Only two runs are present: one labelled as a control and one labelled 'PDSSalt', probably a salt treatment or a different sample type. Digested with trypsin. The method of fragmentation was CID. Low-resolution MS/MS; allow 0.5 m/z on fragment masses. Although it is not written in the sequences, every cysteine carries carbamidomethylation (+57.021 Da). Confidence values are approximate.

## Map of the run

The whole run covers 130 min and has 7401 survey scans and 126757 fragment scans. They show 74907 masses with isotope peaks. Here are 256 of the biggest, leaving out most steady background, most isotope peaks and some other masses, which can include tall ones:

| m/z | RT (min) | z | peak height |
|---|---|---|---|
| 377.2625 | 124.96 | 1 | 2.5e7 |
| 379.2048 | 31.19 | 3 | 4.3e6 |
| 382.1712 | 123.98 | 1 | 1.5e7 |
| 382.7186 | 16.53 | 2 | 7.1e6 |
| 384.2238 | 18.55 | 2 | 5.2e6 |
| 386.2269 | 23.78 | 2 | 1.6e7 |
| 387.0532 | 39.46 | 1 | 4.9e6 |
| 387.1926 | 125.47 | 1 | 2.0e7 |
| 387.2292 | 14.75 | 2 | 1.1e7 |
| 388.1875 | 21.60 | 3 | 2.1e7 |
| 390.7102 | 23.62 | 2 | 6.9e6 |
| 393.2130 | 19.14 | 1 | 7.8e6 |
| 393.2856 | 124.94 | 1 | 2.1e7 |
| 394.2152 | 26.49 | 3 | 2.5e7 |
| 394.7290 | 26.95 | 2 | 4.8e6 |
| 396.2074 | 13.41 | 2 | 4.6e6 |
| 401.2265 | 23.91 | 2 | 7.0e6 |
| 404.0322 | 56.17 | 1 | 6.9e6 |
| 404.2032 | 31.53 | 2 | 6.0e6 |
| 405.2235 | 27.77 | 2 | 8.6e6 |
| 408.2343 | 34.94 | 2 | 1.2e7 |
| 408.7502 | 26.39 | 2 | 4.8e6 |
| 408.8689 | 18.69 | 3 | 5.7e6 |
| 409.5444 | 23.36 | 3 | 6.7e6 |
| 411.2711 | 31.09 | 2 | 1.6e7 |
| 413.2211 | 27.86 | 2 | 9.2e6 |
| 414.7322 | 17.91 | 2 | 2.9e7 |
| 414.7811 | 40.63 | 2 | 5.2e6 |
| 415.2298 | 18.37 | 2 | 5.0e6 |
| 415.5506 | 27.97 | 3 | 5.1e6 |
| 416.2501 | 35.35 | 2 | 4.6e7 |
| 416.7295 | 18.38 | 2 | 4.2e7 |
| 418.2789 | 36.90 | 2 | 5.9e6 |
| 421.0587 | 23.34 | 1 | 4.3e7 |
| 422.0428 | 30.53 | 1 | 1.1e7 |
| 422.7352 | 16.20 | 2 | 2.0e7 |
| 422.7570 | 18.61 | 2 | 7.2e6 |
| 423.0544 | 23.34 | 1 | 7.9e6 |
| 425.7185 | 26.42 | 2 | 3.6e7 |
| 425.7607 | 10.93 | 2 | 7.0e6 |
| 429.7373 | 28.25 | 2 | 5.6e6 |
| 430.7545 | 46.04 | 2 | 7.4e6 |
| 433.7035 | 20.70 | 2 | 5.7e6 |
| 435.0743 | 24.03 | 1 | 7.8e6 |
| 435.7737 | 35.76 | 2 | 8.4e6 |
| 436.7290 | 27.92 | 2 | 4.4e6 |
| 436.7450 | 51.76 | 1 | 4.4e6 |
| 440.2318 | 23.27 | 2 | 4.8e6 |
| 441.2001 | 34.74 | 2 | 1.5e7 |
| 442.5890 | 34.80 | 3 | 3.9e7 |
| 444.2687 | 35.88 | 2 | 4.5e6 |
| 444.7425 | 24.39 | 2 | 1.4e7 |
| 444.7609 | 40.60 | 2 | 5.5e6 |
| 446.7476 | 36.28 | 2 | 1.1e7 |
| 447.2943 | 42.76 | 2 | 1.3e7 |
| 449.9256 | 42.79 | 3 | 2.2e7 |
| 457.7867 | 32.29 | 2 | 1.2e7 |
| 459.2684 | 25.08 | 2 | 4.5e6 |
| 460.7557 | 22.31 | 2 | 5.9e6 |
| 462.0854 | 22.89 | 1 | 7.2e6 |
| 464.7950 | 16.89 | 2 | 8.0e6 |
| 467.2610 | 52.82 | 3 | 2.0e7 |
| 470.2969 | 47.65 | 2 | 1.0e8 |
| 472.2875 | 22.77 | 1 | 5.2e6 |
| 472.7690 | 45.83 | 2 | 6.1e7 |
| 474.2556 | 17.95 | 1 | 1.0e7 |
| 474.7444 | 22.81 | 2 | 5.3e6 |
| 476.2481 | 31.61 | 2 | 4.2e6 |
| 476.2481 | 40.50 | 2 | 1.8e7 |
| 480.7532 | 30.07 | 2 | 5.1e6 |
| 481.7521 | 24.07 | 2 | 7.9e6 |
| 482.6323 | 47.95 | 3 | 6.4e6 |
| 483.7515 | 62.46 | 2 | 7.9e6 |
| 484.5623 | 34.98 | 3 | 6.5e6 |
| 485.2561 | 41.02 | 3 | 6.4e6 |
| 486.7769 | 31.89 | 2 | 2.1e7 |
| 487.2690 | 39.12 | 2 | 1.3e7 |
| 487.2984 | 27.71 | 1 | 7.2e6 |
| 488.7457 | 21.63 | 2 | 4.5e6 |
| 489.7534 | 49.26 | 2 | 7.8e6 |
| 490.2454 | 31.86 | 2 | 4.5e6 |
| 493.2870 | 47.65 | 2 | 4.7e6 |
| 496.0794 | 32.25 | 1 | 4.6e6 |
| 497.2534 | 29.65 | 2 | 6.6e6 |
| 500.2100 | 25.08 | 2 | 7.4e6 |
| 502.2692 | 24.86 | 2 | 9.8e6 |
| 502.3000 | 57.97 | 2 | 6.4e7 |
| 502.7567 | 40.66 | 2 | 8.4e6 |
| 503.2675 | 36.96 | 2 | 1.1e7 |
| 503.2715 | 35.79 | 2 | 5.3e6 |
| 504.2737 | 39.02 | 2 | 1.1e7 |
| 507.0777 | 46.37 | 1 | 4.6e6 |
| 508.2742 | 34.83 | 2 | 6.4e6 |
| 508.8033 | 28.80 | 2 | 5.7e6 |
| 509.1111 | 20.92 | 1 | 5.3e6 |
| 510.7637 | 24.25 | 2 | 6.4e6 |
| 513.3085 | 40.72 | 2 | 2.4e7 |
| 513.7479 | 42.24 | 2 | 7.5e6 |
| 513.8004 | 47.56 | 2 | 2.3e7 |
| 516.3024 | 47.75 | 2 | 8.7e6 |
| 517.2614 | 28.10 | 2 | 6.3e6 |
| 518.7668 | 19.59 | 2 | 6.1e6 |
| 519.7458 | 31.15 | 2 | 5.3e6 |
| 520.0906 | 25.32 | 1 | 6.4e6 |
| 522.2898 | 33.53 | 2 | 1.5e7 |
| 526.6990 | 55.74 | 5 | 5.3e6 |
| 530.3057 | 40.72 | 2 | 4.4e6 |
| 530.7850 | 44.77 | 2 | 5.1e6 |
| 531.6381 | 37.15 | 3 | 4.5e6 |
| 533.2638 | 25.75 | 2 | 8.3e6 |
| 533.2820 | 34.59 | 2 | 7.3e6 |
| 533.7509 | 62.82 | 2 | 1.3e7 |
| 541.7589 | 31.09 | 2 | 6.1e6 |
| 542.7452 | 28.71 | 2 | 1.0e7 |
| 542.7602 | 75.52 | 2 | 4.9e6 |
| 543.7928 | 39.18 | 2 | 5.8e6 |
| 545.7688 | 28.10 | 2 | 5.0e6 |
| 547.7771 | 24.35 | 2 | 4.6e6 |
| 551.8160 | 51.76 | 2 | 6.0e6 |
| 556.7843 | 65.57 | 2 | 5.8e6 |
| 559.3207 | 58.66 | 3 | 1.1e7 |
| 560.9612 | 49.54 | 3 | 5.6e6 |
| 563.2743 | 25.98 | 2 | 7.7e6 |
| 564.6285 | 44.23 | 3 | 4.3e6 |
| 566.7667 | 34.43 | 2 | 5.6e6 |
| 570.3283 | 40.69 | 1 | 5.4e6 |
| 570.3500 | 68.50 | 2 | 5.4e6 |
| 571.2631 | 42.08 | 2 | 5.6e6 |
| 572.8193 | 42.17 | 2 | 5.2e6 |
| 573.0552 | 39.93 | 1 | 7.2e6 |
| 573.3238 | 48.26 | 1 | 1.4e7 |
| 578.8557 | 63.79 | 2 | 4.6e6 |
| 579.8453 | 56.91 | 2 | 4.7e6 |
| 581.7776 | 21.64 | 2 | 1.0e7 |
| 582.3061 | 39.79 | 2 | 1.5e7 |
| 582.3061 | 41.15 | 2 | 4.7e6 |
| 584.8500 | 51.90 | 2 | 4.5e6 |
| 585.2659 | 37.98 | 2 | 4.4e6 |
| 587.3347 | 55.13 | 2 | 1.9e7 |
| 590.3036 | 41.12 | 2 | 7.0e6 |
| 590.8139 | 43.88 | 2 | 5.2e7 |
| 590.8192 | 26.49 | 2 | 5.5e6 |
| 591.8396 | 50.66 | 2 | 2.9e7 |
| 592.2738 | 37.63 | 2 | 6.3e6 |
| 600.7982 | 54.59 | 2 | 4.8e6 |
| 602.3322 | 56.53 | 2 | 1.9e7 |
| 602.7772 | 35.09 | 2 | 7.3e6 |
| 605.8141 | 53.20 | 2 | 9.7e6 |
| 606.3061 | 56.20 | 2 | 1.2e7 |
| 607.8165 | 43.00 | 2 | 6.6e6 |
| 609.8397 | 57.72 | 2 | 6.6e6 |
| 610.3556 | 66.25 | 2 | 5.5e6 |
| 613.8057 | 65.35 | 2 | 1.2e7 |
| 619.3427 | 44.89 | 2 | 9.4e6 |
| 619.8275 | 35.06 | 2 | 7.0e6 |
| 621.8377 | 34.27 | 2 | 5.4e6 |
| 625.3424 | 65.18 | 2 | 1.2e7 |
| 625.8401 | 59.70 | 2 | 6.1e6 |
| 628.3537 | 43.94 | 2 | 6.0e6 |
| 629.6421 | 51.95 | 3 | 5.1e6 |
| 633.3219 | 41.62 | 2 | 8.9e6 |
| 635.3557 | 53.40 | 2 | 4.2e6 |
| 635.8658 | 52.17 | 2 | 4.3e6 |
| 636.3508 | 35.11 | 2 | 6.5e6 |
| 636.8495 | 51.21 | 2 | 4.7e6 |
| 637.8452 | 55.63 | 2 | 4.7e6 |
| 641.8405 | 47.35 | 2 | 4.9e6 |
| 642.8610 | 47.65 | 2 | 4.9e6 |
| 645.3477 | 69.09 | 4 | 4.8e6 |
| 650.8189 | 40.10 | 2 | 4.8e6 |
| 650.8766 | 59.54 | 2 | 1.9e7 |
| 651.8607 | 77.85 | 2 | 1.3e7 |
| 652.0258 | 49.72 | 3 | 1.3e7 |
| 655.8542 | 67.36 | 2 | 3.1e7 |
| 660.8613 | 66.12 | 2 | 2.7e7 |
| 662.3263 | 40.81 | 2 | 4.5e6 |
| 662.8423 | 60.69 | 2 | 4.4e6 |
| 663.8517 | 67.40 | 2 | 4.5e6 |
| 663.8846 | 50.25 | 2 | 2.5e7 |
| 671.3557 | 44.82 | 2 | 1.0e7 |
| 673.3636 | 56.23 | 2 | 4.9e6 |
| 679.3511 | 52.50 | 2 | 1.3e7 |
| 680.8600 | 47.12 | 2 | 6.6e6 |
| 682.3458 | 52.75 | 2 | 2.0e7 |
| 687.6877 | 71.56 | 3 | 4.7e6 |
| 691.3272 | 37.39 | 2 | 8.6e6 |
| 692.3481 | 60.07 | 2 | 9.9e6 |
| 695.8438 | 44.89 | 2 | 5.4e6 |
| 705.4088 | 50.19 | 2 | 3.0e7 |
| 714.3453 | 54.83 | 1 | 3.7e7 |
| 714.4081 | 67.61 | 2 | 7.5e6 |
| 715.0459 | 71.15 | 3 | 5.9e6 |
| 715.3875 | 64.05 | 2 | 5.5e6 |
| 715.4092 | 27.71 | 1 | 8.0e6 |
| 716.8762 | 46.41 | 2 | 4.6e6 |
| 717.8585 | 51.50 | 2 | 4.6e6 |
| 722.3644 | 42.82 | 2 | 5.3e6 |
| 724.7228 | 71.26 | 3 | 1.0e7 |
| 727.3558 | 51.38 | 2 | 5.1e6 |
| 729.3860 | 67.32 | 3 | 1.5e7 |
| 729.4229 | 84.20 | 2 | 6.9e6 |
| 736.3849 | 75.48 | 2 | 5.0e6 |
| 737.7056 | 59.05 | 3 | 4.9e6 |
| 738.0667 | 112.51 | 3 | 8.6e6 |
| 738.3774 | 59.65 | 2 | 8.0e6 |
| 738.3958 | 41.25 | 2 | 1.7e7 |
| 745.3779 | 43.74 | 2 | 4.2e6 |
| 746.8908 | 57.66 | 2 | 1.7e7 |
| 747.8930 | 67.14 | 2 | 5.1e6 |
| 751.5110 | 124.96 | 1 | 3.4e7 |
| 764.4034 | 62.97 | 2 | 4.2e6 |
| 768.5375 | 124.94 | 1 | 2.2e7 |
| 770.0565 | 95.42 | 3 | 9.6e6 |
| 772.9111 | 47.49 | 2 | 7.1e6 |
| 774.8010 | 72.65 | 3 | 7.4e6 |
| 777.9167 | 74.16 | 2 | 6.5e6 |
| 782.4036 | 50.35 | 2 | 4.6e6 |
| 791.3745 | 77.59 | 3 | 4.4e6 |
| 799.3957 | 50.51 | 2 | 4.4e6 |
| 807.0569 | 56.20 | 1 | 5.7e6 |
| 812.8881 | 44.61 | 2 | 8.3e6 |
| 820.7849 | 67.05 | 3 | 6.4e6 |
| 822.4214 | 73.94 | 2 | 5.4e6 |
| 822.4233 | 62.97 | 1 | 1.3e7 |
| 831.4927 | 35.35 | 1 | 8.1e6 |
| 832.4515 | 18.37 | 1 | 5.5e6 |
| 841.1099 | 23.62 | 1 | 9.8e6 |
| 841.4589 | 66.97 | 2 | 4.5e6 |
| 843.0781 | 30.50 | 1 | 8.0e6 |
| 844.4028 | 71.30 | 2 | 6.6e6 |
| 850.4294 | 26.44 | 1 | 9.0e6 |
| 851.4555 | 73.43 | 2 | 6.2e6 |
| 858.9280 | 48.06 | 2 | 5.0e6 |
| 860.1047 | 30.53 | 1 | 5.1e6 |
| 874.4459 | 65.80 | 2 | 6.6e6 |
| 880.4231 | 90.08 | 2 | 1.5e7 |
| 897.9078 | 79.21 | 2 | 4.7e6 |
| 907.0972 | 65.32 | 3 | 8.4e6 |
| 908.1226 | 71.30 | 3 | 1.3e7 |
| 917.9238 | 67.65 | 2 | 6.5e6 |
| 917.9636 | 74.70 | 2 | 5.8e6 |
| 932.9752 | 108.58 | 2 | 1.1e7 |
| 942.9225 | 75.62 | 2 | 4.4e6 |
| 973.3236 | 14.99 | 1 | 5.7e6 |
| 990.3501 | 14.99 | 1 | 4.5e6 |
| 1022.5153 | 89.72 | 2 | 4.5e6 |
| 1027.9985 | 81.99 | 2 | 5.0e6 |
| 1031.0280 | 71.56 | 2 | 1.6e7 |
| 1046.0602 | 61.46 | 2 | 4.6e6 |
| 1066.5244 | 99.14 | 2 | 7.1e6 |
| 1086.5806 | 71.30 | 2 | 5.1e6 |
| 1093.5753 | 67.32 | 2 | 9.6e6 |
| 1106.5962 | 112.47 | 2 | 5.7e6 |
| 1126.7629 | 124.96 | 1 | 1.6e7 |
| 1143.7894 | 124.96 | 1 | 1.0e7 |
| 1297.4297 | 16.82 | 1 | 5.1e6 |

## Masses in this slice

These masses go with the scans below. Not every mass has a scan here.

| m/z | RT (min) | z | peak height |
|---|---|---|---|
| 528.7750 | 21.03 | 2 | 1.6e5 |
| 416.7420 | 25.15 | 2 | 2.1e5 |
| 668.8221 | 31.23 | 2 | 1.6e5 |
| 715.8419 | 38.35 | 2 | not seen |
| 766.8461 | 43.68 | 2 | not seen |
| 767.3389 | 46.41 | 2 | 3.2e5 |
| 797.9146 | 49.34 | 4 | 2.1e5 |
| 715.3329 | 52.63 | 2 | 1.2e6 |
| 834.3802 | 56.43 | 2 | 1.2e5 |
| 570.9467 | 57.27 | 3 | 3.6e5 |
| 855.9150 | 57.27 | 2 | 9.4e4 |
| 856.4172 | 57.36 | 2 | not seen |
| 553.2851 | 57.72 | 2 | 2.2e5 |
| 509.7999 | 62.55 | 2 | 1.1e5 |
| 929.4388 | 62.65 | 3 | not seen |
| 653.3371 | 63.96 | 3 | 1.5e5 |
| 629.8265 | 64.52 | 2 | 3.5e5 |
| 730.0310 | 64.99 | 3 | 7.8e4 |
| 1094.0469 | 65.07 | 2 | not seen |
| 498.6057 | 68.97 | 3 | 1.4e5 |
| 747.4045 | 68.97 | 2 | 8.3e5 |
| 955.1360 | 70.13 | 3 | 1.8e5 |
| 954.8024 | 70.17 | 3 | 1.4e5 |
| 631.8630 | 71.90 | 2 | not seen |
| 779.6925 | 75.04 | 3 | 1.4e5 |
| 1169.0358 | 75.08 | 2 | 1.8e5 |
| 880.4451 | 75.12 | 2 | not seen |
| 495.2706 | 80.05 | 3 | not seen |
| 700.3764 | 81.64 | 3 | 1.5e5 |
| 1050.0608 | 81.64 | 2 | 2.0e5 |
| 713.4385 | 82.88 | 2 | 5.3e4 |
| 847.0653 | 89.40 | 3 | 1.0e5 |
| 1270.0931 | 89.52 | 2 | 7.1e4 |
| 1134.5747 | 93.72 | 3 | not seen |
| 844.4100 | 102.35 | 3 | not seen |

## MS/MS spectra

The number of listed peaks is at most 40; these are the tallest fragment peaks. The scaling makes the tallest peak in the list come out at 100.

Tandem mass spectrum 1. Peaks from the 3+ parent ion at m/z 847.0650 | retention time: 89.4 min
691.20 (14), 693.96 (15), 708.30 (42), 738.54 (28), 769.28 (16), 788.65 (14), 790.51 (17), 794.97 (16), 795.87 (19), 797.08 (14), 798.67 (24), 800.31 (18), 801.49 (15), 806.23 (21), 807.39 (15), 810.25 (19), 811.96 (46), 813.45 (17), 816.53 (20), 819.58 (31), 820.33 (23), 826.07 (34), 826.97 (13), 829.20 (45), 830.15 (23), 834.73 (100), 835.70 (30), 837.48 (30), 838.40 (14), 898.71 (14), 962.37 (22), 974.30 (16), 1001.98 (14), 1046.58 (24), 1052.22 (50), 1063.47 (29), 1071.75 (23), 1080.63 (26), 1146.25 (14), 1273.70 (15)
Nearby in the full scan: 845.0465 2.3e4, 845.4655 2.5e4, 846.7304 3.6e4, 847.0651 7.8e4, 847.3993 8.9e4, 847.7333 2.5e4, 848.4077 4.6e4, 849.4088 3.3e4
Sequence: SGAFGTYDYTPLLDSLEGNTGFGR as its M+1 isotope
Conf.: 0.60
Fragment annotation:
b13++	693.96
y7+	708.30
y14++	738.54
b15++	794.97
y8+	837.48
y8+ isotope	838.40
b9+	962.37
b20++	1052.22
b10+	1063.47
b21++	1080.63
b12+	1273.70

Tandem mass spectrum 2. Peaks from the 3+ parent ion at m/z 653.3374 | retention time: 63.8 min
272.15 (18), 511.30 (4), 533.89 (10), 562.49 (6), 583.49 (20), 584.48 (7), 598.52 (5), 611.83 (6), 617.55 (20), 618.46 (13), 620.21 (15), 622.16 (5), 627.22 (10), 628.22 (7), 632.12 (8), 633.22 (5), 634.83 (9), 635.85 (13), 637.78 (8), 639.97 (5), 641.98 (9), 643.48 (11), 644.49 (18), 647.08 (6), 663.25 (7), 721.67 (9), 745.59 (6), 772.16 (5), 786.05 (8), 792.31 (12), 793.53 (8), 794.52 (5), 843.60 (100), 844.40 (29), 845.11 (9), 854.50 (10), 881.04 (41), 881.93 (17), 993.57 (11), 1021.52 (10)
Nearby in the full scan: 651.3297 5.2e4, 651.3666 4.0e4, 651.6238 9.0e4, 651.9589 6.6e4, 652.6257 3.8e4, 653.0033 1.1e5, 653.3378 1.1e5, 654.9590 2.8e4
Sequence: VPPRPPGFAFVEFEDPR as its M+1 isotope
Conf.: 0.99
Fragment annotation:
y2+	272.15
b10++	533.89
b11++	583.49
b6-NH3+	627.22
b6+	644.49
parent-H2O+++	647.08
y5+	663.25
b13++	721.67
b14++	786.05
y6+	792.31
b15++	843.60
y15++	881.04

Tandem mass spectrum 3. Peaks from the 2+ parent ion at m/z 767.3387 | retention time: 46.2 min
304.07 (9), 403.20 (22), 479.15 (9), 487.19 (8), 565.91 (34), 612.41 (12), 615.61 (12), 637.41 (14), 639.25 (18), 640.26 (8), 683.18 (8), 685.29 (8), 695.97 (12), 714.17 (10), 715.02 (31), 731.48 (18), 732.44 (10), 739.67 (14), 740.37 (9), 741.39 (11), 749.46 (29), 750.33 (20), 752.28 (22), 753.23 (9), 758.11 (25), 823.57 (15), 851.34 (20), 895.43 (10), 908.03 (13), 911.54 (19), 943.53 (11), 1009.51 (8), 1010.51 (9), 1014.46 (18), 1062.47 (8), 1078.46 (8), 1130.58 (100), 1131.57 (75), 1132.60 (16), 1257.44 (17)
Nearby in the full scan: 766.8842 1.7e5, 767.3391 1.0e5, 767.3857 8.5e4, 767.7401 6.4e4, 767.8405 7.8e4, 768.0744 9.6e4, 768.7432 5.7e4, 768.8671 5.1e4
Sequence: YINEYVICN(deam)GCK
Conf.: 0.95
Fragment annotation:
y4+	479.15
y5+	639.25
y5+ isotope	640.26
b5+	683.18
y6+	752.28
y6+ isotope	753.23
y7+	851.34
b7+	895.43
y8+	1014.46
y10+	1257.44

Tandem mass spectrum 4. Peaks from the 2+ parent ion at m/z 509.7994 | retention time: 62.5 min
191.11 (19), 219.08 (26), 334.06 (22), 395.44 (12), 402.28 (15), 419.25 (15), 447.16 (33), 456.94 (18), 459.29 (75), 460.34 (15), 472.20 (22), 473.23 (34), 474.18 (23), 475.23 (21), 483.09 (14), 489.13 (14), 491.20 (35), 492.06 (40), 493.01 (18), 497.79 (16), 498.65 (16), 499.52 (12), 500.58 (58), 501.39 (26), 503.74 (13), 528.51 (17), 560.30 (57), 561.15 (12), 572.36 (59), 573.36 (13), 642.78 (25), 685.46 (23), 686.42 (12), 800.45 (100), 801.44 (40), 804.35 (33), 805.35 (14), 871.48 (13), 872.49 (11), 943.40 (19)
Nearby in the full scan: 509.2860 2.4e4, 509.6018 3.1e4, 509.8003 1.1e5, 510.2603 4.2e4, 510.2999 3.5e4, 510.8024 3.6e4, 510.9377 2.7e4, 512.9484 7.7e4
Sequence: FADLLGLAAK
Conf.: 0.99
Fragment annotation:
a2+	191.11
b2+	219.08
b3+	334.06
y4+	402.28
a4+	419.25
b4+	447.16
y5+	459.29
y5+ isotope	460.34
parent-H2O++	500.58
b5+	560.30
b5+ isotope	561.15
y6+	572.36
y6+ isotope	573.36
y7+	685.46
y7+ isotope	686.42
y8+	800.45
y9+	871.48
b9+	872.49

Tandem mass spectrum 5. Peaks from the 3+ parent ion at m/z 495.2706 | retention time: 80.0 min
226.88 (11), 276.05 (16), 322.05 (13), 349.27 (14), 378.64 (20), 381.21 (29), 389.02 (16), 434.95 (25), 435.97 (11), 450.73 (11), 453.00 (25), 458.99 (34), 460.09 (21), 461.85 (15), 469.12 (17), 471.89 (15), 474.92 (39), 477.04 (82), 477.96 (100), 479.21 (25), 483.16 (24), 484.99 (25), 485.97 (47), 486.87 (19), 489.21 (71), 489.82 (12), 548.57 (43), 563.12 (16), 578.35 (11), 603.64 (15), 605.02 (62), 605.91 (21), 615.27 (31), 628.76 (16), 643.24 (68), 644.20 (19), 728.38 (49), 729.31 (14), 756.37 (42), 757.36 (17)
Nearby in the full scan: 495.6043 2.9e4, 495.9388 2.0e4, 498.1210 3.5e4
Sequence: CDLILLLFDPHK
Conf.: 0.99
Fragment annotation:
b2+	276.05
y6++	378.64
y3+	381.21
y4-NH3+	479.21
b8-H2O++	485.97
parent-H2O+++	489.21
y9++	548.57
y10++	605.02
b5+	615.27
y5+	643.24
y5+ isotope	644.20
b6+	728.38
b6+ isotope	729.31
y6+	756.37
y6+ isotope	757.36

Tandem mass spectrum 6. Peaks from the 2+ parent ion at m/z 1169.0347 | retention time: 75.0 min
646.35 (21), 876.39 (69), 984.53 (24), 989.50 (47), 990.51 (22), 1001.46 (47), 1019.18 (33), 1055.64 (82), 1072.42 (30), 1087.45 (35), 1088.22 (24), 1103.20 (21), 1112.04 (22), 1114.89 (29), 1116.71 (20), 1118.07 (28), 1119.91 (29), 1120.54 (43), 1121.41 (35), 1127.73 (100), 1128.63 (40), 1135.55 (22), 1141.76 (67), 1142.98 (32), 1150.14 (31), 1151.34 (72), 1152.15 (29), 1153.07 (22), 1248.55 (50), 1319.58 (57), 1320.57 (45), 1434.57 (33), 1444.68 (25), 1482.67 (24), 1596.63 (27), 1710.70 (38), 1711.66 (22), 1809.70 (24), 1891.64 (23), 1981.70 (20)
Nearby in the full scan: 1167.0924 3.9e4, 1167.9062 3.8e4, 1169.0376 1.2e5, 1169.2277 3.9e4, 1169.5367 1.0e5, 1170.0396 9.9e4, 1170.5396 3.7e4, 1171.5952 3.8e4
Sequence: NLGAGDVNNYAQMIDDAEGLEK
Conf.: 0.99
Fragment annotation:
y6+	646.35
y8+	876.39
y9+	989.50
y9+ isotope	990.51
b10-NH3+	1001.46
y20++	1055.64
b11-NH3+	1072.42
y21-H2O++	1103.20
y21++	1112.04
y10+	1120.54
y10+ isotope	1121.41
y11+	1248.55
y12+	1319.58
y12+ isotope	1320.57
b14-NH3+	1444.68
y13+	1482.67
y14+	1596.63
y15+	1710.70
y15+ isotope	1711.66
y16+	1809.70
b18+	1891.64
y18+	1981.70

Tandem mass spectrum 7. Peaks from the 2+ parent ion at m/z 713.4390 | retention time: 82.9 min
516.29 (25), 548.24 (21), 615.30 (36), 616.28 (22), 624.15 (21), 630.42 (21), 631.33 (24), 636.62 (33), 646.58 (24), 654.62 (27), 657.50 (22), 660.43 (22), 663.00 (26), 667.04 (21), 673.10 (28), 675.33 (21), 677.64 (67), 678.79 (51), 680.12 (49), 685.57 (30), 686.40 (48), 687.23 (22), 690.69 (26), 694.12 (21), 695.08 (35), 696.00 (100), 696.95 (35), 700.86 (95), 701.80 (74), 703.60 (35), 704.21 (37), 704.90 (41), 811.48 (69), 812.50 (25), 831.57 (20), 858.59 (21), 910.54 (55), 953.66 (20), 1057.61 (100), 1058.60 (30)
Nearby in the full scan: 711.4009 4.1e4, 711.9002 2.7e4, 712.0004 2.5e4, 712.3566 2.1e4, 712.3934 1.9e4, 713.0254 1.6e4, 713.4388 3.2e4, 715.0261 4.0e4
Sequence: PTAVFVPLVEILK
Conf.: 0.55
Fragment annotation:
b5+	516.29
b6+	615.30
parent-H2O++	704.21
y7+	811.48
y7+ isotope	812.50
y8+	910.54
y9+	1057.61
y9+ isotope	1058.60

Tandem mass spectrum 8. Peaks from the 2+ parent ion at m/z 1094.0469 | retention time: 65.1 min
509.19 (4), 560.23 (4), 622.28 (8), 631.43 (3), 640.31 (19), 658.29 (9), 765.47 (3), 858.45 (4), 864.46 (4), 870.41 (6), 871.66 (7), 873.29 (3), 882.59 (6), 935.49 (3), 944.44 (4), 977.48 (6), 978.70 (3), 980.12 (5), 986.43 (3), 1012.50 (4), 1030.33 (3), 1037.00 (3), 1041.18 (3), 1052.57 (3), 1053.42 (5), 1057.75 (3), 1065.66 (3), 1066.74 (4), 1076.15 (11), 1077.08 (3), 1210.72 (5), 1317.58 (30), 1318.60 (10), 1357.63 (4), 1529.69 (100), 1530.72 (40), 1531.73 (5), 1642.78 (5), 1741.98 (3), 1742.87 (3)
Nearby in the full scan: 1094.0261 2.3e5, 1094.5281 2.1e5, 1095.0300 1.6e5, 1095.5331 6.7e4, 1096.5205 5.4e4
Sequence: ASEASPTSVEELQNLAGGADIK
Conf.: 0.90
Fragment annotation:
y6+	560.23
y7+	631.43
y9+	858.45
y10+	986.43
y12-H2O+	1210.72
y13+	1357.63

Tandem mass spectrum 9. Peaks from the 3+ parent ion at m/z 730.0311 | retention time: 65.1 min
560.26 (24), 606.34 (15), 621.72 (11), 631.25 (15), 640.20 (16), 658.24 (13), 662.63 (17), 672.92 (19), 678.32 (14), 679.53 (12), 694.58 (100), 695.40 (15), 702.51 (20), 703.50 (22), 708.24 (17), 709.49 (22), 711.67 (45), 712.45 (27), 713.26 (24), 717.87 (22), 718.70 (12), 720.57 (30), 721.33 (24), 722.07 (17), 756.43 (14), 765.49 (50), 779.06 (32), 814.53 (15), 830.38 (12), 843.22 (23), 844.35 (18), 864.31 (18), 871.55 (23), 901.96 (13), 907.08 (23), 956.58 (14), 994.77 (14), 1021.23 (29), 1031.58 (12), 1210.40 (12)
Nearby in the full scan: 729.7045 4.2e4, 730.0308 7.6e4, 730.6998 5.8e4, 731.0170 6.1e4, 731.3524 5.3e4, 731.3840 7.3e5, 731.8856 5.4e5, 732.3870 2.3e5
Sequence: ASEASPTSVEELQNLAGGADIK as its M+1 isotope
Conf.: 0.60
Fragment annotation:
y6+	560.26
y7+	631.25
b15++	779.06
b9+	830.38
b17++	843.22
y17++ or b18++	871.55
b19++	907.08
b21++	1021.23

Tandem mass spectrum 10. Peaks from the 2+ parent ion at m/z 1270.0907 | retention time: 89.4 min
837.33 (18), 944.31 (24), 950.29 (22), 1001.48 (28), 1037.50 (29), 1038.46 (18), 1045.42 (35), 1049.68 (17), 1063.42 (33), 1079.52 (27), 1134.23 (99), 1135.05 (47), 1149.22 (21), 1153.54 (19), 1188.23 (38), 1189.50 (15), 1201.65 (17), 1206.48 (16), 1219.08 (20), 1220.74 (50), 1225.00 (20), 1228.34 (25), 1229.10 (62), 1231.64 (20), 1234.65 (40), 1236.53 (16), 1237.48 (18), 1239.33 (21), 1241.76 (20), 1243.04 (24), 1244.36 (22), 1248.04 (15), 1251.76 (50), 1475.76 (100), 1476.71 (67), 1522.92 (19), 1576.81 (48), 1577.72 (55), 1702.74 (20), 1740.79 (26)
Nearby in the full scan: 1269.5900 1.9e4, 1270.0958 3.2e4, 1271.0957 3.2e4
Sequence: SGAFGTYDYTPLLDSLEGNTGFGR as its M+1 isotope
Conf.: 0.60
Fragment annotation:
y8+	837.33
b9-H2O+	944.31
y10+	1037.50
y10+ isotope	1038.46
b10-H2O+	1045.42
b10+	1063.42
y20-H2O++	1079.52
y14+	1475.76
y14+ isotope	1476.71
y15+	1576.81
y15+ isotope	1577.72

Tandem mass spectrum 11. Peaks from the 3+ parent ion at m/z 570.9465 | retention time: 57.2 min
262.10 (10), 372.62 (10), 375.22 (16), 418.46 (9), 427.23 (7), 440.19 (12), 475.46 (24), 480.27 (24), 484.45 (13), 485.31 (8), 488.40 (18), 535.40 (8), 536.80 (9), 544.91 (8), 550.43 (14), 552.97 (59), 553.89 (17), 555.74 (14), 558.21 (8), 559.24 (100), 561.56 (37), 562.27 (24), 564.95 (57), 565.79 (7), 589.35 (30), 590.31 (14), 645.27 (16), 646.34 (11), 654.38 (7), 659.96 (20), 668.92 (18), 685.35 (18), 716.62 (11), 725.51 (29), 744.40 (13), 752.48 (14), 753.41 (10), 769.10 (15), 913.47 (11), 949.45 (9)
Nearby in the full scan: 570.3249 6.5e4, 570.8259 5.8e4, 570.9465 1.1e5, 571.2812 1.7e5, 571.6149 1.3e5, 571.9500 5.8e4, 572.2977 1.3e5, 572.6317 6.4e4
Sequence: HMDGFGVNTYTLISR
Conf.: 0.99
Fragment annotation:
y2+	262.10
b7++	372.62
y3+	375.22
y7-H2O++	418.46
y7++	427.23
y8-H2O++	475.46
b9++	480.27
y8++	484.45
y4+	488.40
b10-H2O++	552.97
parent-H2O+++	564.95
y5+	589.35
y5+ isotope	590.31
b6+	645.27
b12-H2O++	659.96
b12++	668.92
b13-H2O++	716.62
b13++	725.51
b7+	744.40
y6+	752.48
b14++	769.10

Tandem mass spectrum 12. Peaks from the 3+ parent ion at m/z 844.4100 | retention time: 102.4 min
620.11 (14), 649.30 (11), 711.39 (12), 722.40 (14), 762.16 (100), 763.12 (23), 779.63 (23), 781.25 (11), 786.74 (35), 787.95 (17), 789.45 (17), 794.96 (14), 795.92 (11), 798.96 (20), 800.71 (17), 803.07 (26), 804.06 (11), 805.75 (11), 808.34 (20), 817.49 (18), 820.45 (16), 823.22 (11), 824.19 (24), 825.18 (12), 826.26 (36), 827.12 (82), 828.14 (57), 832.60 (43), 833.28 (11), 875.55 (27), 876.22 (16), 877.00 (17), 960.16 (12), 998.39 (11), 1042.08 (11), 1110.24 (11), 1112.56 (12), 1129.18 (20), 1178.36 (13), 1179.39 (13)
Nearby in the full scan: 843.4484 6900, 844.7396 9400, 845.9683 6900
Sequence: ATNGDTFLGGEDFDNTLLDFLVR as its M+1 isotope
Conf.: 0.90
Fragment annotation:
y5+	649.30
y6+	762.16
y6+ isotope	763.12
y13++	798.96
y14++	827.12
y7+	875.55
b21++	1129.18
b12+ or b22++	1178.36

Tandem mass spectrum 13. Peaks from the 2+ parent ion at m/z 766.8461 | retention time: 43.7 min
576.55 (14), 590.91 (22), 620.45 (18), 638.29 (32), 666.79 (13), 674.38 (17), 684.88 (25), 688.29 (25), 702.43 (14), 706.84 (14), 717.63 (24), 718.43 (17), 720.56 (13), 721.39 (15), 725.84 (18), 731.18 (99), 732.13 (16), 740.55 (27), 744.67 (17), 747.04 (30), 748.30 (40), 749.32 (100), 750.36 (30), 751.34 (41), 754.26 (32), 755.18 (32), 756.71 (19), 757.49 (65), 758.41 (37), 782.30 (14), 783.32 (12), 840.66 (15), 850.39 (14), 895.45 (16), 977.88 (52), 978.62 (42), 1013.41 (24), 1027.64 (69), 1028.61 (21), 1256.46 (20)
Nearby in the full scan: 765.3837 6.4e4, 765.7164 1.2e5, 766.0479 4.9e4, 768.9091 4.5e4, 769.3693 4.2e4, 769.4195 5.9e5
Sequence: YINEYVICNGCK
Conf.: 0.99
Fragment annotation:
y5+	638.29
y6+	751.34
parent-H2O++	757.49
b6+	782.30
y7+	850.39
b7+	895.45
y8+	1013.41
y10+	1256.46

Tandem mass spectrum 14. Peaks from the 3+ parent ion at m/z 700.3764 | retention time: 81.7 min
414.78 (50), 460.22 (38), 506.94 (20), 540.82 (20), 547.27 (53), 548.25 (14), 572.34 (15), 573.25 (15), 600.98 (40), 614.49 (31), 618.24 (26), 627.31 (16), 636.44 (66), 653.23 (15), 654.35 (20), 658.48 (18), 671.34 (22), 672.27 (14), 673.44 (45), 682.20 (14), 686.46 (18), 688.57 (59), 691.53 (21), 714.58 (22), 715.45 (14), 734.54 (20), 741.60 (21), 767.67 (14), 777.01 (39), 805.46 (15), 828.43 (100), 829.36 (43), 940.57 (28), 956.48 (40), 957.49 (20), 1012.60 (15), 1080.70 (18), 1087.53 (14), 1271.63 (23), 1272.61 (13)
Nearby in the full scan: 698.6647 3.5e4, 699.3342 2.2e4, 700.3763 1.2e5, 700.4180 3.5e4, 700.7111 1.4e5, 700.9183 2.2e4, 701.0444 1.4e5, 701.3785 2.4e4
Sequence: LNTSAAILEVMGAPLAGTDVR
Conf.: 0.90
Fragment annotation:
y8++	414.78
b10++	506.94
y5+	547.27
y5+ isotope	548.25
b11++	572.34
b12++	600.98
y6+	618.24
b13-H2O++	627.31
b13++	636.44
b7-H2O+	653.23
b7-NH3+	654.35
y13++	658.48
b7+	671.34
b15++	741.60
b16++	777.01
b17++	805.46
y8+	828.43
y8+ isotope	829.36
y10+	956.48
y10+ isotope	957.49
b10+	1012.60
y11+	1087.53
b13+	1271.63
b13+ isotope	1272.61

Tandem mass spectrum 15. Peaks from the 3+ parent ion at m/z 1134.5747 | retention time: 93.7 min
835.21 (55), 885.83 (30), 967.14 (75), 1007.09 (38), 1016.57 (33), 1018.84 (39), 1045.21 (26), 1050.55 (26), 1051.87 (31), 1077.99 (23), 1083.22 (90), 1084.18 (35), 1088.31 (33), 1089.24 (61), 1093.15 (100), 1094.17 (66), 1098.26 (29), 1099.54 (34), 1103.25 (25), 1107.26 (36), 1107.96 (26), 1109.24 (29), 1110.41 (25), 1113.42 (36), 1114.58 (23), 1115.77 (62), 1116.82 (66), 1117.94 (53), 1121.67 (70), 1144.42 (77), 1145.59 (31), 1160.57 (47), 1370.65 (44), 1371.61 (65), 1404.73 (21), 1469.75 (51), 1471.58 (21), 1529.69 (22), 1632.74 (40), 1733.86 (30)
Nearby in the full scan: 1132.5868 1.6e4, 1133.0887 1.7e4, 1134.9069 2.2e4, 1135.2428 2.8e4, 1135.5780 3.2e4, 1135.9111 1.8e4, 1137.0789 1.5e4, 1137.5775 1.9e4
Sequence: VLIDNIEEYAPIVYTPTVGAVCQNYSGLFR
Conf.: 0.90
Fragment annotation:
y15++	835.21
y16++	885.83
y17++	967.14
b18-H2O++	1007.09
y18++	1016.57
y20++	1121.67
y9+	1144.42
y9+ isotope	1145.59
b10+	1160.57
b12+	1370.65
y12+	1371.61
b13+	1469.75
y27-H2O++	1529.69
b14+	1632.74
b15+	1733.86

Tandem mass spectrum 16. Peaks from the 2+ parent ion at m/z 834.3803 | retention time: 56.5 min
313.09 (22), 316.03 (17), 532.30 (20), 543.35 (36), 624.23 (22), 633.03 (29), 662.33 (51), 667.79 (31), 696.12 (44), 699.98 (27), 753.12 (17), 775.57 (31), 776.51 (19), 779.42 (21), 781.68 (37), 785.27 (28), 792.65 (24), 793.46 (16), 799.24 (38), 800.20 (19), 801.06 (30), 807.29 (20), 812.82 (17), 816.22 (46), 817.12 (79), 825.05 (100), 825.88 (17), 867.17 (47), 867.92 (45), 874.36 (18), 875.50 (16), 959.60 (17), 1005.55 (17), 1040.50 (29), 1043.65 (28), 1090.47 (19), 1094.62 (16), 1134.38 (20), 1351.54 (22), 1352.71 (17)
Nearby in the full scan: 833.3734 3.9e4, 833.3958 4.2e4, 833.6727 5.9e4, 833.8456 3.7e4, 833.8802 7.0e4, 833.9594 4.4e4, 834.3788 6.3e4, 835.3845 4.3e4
Sequence: WETCSEVINTNWK as its M+1 isotope
Conf.: 0.80
Fragment annotation:
b2+	316.03
y5+	662.33
y6+	775.57
y6+ isotope	776.51
parent-H2O++	825.05
y7+ or b7-H2O+	874.36
b8+	1005.55
y9+	1090.47
y11+	1351.54
y11+ isotope	1352.71

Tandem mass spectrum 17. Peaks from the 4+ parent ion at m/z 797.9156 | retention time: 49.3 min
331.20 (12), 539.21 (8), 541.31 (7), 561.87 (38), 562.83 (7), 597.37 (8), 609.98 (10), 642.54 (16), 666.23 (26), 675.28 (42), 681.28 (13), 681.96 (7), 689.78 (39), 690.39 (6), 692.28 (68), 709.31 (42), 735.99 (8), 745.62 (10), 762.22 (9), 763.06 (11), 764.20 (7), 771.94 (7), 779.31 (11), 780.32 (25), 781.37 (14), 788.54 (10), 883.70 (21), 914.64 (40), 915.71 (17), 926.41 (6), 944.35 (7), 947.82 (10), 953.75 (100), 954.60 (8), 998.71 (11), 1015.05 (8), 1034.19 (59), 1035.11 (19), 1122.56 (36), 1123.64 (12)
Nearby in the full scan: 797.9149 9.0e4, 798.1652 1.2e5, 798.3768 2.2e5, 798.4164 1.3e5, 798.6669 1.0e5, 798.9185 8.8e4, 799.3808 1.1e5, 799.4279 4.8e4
Sequence: MRNPDEKPIFIETQQPAAPVQQEPIPSK
Conf.: 0.90
Fragment annotation:
y3+	331.20
y5+	541.31
y10++	561.87
y11++ or b5-NH3+	597.37
b15+++	609.98
b16+++	642.54
b17+++	666.23
y13++	681.28
b18+++	689.78
b12++	735.99
y14++	745.62
y7-H2O+	780.32
y7-H2O+ isotope	781.37
b23+++	883.70
b15++	914.64
y8+	926.41
b25+++	953.75
b17++	998.71
b27+++	1015.05
b18++	1034.19
y10+	1122.56
y10+ isotope	1123.64

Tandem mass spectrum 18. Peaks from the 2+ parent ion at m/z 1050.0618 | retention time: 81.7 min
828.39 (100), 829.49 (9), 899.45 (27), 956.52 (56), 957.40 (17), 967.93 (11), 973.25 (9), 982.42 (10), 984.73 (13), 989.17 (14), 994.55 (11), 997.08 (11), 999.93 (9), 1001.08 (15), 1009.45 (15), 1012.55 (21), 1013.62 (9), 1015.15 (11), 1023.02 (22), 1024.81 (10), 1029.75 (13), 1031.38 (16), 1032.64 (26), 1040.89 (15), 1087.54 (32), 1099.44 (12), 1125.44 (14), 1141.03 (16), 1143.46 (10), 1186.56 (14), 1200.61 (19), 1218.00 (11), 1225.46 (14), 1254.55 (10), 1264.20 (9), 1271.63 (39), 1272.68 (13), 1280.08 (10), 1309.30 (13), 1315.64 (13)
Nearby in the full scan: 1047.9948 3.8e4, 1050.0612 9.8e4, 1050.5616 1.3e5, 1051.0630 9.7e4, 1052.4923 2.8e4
Same neutral mass as scan 14, at another charge and at about the same time. Shared peaks include that scan's b10+, b13+, y8+, y10+ and y11+.
Sequence: LNTSAAILEVMGAPLAGTDVR
Conf.: 0.90
Fragment annotation:
y8+	828.39
y8+ isotope	829.49
y9+	899.45
y10+	956.52
y10+ isotope	957.40
b10-H2O+	994.55
b10+	1012.55
b10+ isotope	1013.62
y11+	1087.54
y12+	1186.56
b12+	1200.61
b13+	1271.63
b13+ isotope	1272.68
y13+	1315.64

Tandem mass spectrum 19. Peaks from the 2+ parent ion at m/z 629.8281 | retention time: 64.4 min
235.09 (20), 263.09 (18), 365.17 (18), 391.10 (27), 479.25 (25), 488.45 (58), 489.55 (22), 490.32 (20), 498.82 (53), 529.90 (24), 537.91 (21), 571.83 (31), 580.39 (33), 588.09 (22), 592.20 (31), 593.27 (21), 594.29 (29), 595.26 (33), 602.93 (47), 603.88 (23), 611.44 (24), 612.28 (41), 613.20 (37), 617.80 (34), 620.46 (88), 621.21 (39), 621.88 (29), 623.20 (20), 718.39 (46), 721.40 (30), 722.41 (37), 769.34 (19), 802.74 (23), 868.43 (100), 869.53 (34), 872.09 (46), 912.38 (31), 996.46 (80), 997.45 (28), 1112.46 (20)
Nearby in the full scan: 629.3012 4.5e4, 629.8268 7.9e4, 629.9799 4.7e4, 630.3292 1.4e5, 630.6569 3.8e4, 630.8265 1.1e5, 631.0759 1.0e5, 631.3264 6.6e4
Sequence: VYQFENLFAK
Conf.: 0.99
Fragment annotation:
a2+	235.09
b2+	263.09
y3+	365.17
b3+	391.10
y8++	498.82
y9++	580.39
y5+	592.20
parent-H2O++	620.46
y6+	721.40
y7+	868.43
y7+ isotope	869.53
y8+	996.46
y8+ isotope	997.45
b9+	1112.46

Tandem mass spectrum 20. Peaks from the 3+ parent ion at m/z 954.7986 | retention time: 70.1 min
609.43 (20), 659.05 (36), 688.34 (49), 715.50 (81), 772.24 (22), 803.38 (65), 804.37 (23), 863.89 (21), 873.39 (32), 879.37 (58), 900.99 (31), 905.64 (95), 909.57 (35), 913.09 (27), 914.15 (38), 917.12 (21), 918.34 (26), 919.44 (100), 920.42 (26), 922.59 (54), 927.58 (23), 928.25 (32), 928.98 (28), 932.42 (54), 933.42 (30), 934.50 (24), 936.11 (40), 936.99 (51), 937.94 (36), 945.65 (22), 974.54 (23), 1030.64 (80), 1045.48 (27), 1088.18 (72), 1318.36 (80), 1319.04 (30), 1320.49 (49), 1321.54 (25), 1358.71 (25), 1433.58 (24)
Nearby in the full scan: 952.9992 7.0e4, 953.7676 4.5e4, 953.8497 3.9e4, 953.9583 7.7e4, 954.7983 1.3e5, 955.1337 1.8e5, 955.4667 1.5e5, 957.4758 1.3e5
Sequence: INPDIAEQHQLAVIDCLEDPDDTLK
Conf.: 0.90
Fragment annotation:
y6+	688.34
b13++	715.50
b14++	772.24
y7+	803.38
y7+ isotope	804.37
y23+++	879.37
b16++	909.57
y24+++	917.12
y8+	932.42
y8+ isotope	933.42
b18++	1030.64
y9+	1045.48
b19++	1088.18
y23++	1318.36
y11+	1320.49
y11+ isotope	1321.54
b24++	1358.71
y12+	1433.58

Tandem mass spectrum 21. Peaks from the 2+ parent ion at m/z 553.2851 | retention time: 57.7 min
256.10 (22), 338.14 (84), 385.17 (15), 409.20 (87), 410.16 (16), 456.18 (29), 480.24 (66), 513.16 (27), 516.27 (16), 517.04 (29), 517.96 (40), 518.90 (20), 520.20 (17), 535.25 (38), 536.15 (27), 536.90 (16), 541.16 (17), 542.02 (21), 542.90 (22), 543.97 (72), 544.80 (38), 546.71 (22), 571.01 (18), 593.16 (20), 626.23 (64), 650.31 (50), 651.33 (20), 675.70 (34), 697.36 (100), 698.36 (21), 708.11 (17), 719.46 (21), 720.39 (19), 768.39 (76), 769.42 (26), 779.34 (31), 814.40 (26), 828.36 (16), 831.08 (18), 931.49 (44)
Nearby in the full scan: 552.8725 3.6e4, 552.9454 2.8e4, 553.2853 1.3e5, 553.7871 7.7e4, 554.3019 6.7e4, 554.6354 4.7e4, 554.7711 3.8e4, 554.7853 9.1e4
Sequence: (ac)-AAAAEGLAAYR
Conf.: 0.99
Fragment annotation:
b3+	256.10
y2+	338.14
y3+	409.20
y3+ isotope	410.16
b5+	456.18
y4+	480.24
b6+	513.16
parent-H2O++	543.97
b7+	626.23
y6+	650.31
y6+ isotope	651.33
b8+	697.36
b8+ isotope	698.36
b9+	768.39
b9+ isotope	769.42
y7+	779.34
b10+	931.49

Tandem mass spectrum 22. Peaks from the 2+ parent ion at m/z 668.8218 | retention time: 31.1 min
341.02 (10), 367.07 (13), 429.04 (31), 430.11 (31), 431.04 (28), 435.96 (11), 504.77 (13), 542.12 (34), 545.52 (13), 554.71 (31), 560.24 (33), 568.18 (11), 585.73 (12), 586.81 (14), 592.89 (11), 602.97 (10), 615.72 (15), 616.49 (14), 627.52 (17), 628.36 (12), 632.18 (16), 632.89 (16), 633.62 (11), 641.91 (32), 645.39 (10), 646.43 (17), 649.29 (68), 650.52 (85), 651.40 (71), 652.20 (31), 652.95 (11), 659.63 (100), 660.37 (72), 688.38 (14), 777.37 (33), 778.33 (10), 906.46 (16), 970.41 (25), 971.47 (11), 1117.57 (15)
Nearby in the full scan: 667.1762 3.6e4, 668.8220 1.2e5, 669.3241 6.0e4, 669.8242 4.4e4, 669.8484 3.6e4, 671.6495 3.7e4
Sequence: IDTTEKPGQFSN
Conf.: 0.99
Fragment annotation:
y3+	367.07
y10++	554.71
b5+	560.24
b11++	602.97
y6+	649.29
parent-H2O++	659.63
b6+	688.38
y7+	777.37
y7+ isotope	778.33
y8+	906.46
b9+	970.41
b9+ isotope	971.47
b10+	1117.57

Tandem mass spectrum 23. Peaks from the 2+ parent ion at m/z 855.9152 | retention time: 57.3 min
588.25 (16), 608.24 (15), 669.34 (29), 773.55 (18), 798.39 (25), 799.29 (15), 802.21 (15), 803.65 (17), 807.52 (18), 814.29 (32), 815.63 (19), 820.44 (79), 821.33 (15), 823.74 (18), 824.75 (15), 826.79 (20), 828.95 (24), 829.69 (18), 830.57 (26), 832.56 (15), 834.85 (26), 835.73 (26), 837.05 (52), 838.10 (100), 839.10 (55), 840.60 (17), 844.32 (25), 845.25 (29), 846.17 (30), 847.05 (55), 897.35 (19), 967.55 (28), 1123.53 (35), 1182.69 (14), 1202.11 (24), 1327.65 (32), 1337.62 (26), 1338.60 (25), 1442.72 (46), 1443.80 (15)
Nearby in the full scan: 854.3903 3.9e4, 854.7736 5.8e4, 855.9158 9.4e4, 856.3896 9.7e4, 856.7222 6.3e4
Sequence: HMDGFGVNTYTLISR
Conf.: 0.90
Fragment annotation:
b5+	588.25
parent-H2O++	847.05
y8+	967.55
y10+	1123.53
y12+	1327.65
y13+	1442.72
y13+ isotope	1443.80

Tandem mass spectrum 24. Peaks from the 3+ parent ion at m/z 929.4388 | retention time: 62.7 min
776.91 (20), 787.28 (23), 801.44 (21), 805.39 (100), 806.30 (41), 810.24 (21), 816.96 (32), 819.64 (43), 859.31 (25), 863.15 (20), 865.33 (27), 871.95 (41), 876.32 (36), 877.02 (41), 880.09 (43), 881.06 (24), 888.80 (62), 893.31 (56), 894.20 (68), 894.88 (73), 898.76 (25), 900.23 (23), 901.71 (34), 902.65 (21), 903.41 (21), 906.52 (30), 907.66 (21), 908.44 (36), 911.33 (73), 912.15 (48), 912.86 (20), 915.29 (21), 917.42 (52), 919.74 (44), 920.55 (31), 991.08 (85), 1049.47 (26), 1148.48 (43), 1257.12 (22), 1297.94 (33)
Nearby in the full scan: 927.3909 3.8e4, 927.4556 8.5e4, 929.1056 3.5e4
Sequence: YTGGSSSGPAALVSSGLCSGAIGTDGGGSVR as its M+1 isotope
Conf.: 0.60
Fragment annotation:
y9-H2O+	787.28
y9+	805.39
y9+ isotope	806.30
y18++	819.64
b10+	865.33
b20++	898.76
b22++	991.08
b12+	1049.47
b13+	1148.48

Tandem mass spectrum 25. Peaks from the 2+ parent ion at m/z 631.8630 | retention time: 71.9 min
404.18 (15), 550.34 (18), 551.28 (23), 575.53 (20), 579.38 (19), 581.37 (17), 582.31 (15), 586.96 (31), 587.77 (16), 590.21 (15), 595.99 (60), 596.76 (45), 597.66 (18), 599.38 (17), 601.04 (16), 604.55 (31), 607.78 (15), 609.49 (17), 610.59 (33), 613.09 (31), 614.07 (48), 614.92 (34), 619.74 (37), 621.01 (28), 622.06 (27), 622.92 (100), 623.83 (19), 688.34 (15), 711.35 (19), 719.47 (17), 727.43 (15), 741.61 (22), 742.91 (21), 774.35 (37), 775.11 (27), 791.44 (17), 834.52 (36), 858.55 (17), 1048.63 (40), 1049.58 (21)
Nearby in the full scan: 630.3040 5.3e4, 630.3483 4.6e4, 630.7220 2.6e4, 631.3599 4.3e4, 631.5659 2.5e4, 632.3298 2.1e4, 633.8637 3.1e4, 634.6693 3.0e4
Sequence: NVDVAVIFLGSK as its M+1 isotope
Conf.: 0.25
Competing matches: NVDVAVLFLGSK as its M+1 isotope (0.25)
These differ only by I and L, which have the same mass.
Fragment annotation (best match):
y4+	404.18
y5+	551.28
b6-NH3+	581.37
b7+	711.35
y8+	834.52
b8+	858.55
y10+	1048.63
y10+ isotope	1049.58

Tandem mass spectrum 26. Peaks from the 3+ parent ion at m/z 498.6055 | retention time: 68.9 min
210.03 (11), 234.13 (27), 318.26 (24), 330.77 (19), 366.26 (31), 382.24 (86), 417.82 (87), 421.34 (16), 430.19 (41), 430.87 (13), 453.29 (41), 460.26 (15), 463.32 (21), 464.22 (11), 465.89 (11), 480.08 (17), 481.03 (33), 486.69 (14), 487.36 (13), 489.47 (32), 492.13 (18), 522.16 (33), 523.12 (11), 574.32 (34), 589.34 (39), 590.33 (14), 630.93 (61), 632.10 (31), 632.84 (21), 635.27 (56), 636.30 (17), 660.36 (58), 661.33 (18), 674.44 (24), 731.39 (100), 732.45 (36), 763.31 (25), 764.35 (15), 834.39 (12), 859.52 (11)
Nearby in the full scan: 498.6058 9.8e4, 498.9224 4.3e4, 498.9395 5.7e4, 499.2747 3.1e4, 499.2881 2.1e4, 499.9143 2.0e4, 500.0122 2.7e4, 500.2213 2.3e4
Sequence: MVGYALQAAEILSK
Conf.: 0.99
Fragment annotation:
y2+	234.13
b6++	318.26
y6++	330.77
y7++	366.26
b7++	382.24
b8++	417.82
y8-H2O++	421.34
y8++	430.19
b9++	453.29
y4+	460.26
y9++	486.69
b5+	522.16
b5+ isotope	523.12
b11++	574.32
y5+	589.34
y5+ isotope	590.33
b12++	630.93
y12++	632.84
b6+	635.27
b6+ isotope	636.30
y6+	660.36
y6+ isotope	661.33
b13++	674.44
y7+	731.39
y7+ isotope	732.45
b7+	763.31
b7+ isotope	764.35
b8+	834.39
y8+	859.52

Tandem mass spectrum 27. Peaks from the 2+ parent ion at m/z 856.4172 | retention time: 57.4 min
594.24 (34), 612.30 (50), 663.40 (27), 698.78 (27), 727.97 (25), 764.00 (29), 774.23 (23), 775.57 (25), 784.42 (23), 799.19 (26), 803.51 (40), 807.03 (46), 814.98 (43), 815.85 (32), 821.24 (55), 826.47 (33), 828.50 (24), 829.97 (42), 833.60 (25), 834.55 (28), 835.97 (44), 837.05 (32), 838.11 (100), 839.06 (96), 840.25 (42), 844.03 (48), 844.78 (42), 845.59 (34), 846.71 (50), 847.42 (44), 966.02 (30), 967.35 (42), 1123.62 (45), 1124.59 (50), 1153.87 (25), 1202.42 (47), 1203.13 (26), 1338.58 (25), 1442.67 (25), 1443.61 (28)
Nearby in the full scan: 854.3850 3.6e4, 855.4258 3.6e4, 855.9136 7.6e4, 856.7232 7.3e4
Sequence: HMDGFGVNTYTLISR as its M+1 isotope
Conf.: 0.70
Fragment annotation:
b11++	612.30
parent-H2O++	846.71
y8+	967.35
y10+	1123.62
y13+	1442.67
y13+ isotope	1443.61

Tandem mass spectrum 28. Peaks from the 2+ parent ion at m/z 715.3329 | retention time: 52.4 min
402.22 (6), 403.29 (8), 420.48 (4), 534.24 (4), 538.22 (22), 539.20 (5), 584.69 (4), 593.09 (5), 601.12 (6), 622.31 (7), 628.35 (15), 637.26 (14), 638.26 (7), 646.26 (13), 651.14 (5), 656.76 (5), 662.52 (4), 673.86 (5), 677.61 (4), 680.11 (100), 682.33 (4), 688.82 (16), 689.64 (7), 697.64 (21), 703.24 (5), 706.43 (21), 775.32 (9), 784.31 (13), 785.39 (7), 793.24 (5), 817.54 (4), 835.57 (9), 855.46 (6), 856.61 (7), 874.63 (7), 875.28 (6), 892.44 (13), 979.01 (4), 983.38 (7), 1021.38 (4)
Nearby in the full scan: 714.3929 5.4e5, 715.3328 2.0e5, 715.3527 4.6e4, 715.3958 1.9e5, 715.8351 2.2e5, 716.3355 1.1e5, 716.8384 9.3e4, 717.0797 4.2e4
Sequence: EDTTQAFVFTDR
Conf.: 0.99
Fragment annotation:
y4+	538.22
y4+ isotope	539.20
b6-H2O+	628.35
y5+	637.26
y5+ isotope	638.26
b6+	646.26
parent-H2O++	706.43
b7-H2O+	775.32
y6+	784.31
y6+ isotope	785.39
b7+	793.24
y7+	855.46
b8-NH3+	875.28
b8+	892.44
y8+	983.38
b9-H2O+	1021.38

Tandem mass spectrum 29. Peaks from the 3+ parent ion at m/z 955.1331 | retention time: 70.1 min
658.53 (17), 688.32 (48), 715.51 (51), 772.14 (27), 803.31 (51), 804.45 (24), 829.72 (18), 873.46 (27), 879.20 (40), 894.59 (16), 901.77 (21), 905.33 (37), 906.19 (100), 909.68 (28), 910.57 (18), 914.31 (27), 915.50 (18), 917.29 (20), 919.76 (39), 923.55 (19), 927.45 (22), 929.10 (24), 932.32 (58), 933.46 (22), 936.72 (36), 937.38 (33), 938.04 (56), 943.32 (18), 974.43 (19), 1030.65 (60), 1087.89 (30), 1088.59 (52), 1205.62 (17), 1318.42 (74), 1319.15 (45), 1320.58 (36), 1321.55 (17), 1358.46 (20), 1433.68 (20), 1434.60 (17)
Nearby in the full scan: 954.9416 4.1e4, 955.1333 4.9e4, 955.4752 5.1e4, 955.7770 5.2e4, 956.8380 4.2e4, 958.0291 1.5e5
Sequence: INPDIAEQHQLAVIDCLEDPDDTLK as its M+1 isotope
Conf.: 0.90
Fragment annotation:
y6+	688.32
b13++	715.51
b14++	772.14
y7+	803.31
y7+ isotope	804.45
b15++	829.72
y23+++	879.20
b16++	909.68
y24+++	917.29
y8+	932.32
y8+ isotope	933.46
b18++	1030.65
b19++	1087.89
y10+	1205.62
y23++	1318.42
y11+	1320.58
y11+ isotope	1321.55
b24++	1358.46
y12+	1433.68
y12+ isotope	1434.60

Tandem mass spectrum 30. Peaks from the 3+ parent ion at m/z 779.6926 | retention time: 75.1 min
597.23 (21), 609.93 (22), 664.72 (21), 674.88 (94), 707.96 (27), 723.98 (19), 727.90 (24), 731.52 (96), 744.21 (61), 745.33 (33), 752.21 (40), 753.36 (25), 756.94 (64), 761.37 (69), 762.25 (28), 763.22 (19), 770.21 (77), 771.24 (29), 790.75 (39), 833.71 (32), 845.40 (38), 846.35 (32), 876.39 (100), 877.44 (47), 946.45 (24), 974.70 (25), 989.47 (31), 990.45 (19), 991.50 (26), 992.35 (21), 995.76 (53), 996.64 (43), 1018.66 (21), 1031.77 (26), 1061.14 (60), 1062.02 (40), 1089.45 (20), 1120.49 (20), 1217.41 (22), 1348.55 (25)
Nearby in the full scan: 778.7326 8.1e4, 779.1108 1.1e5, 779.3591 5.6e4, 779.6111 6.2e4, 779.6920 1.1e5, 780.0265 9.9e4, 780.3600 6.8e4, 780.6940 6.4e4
Same neutral mass as scan 6, in a different charge state and at about the same time. Shared peaks include that scan's y8+, y9+ and y10+.
Sequence: NLGAGDVNNYAQMIDDAEGLEK
Conf.: 0.90
Fragment annotation:
b13++	674.88
b14++	731.52
y7+	761.37
y7+ isotope	762.25
y8+	876.39
y8+ isotope	877.44
b18++	946.45
y9+	989.47
y9+ isotope	990.45
y18++	991.50
b20++	1031.77
b11+	1089.45
y10+	1120.49
b12+	1217.41
b13+	1348.55

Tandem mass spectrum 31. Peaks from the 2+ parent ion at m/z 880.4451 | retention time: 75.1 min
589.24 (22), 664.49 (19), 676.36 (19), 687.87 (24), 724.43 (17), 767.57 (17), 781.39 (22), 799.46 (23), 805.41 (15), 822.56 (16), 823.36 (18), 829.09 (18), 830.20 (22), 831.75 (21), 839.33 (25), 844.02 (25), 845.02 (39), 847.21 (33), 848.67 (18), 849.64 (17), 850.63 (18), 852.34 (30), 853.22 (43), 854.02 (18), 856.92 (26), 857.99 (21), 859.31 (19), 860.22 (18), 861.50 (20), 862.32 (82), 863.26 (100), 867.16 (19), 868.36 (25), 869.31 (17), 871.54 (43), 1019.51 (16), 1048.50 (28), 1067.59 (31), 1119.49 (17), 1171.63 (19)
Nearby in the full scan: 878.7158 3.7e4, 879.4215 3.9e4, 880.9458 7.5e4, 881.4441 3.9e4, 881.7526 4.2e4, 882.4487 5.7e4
Sequence: ALTLIEAWGESGDELR
Conf.: 0.90
Fragment annotation:
y5+	589.24
y6+	676.36
y7+	805.41
y15++	845.02
y8+	862.32
parent-H2O++	871.54
y9+	1048.50
y10+	1119.49
b11+	1171.63

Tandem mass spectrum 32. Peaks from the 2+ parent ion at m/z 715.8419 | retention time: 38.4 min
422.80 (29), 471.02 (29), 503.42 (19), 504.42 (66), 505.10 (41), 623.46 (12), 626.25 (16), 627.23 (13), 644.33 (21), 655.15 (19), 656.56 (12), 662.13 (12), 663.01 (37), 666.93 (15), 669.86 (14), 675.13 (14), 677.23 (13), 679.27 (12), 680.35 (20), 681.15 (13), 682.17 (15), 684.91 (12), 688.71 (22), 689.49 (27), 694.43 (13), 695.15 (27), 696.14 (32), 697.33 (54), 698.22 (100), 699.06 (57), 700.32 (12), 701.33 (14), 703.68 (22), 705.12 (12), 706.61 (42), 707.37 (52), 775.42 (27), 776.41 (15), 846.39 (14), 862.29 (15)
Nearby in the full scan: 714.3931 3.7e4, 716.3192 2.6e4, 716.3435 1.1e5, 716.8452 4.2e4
Sequence: YYEQAPQAFANK as its M+1 isotope
Conf.: 0.30
Fragment annotation:
b5+	655.15
parent-H2O++	706.61
y7+	775.42
y7+ isotope	776.41
y8+	846.39
b7-H2O+	862.29

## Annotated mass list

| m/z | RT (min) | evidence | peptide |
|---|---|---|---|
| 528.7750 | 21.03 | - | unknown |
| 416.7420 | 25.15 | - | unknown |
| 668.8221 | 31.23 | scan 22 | IDTTEKPGQFSN |
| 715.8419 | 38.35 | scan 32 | YYEQAPQAFANK as its M+1 isotope (only a guess) |
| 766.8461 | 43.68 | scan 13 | YINEYVICNGCK |
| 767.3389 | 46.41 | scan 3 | YINEYVICN(deam)GCK |
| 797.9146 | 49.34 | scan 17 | MRNPDEKPIFIETQQPAAPVQQEPIPSK |
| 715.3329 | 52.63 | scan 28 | EDTTQAFVFTDR |
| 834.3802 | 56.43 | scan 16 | WETCSEVINTNWK as its M+1 isotope (uncertain) |
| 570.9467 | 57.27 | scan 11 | HMDGFGVNTYTLISR |
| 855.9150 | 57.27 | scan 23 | HMDGFGVNTYTLISR |
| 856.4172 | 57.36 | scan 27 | HMDGFGVNTYTLISR as its M+1 isotope (uncertain) |
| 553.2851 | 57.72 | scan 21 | (ac)-AAAAEGLAAYR |
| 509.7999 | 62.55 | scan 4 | FADLLGLAAK |
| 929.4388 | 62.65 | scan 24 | YTGGSSSGPAALVSSGLCSGAIGTDGGGSVR as its M+1 isotope (uncertain) |
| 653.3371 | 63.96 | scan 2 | VPPRPPGFAFVEFEDPR as its M+1 isotope |
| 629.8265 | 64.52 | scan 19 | VYQFENLFAK |
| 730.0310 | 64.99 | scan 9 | ASEASPTSVEELQNLAGGADIK as its M+1 isotope (uncertain) |
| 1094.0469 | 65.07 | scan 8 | ASEASPTSVEELQNLAGGADIK |
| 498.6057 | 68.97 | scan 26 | MVGYALQAAEILSK |
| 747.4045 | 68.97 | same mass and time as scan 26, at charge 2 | MVGYALQAAEILSK |
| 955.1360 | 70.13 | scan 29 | INPDIAEQHQLAVIDCLEDPDDTLK as its M+1 isotope |
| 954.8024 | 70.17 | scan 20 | INPDIAEQHQLAVIDCLEDPDDTLK |
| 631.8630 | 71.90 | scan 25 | NVDVAVIFLGSK as its M+1 isotope (only a guess) |
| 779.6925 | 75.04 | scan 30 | NLGAGDVNNYAQMIDDAEGLEK |
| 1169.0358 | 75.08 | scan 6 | NLGAGDVNNYAQMIDDAEGLEK |
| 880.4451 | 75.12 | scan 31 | ALTLIEAWGESGDELR |
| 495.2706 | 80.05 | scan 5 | CDLILLLFDPHK |
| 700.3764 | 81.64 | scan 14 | LNTSAAILEVMGAPLAGTDVR |
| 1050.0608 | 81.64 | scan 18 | LNTSAAILEVMGAPLAGTDVR |
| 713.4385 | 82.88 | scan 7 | PTAVFVPLVEILK (uncertain) |
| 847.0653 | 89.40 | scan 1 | SGAFGTYDYTPLLDSLEGNTGFGR as its M+1 isotope (uncertain) |
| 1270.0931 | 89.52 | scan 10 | SGAFGTYDYTPLLDSLEGNTGFGR as its M+1 isotope (uncertain) |
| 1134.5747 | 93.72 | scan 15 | VLIDNIEEYAPIVYTPTVGAVCQNYSGLFR |
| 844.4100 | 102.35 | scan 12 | ATNGDTFLGGEDFDNTLLDFLVR as its M+1 isotope |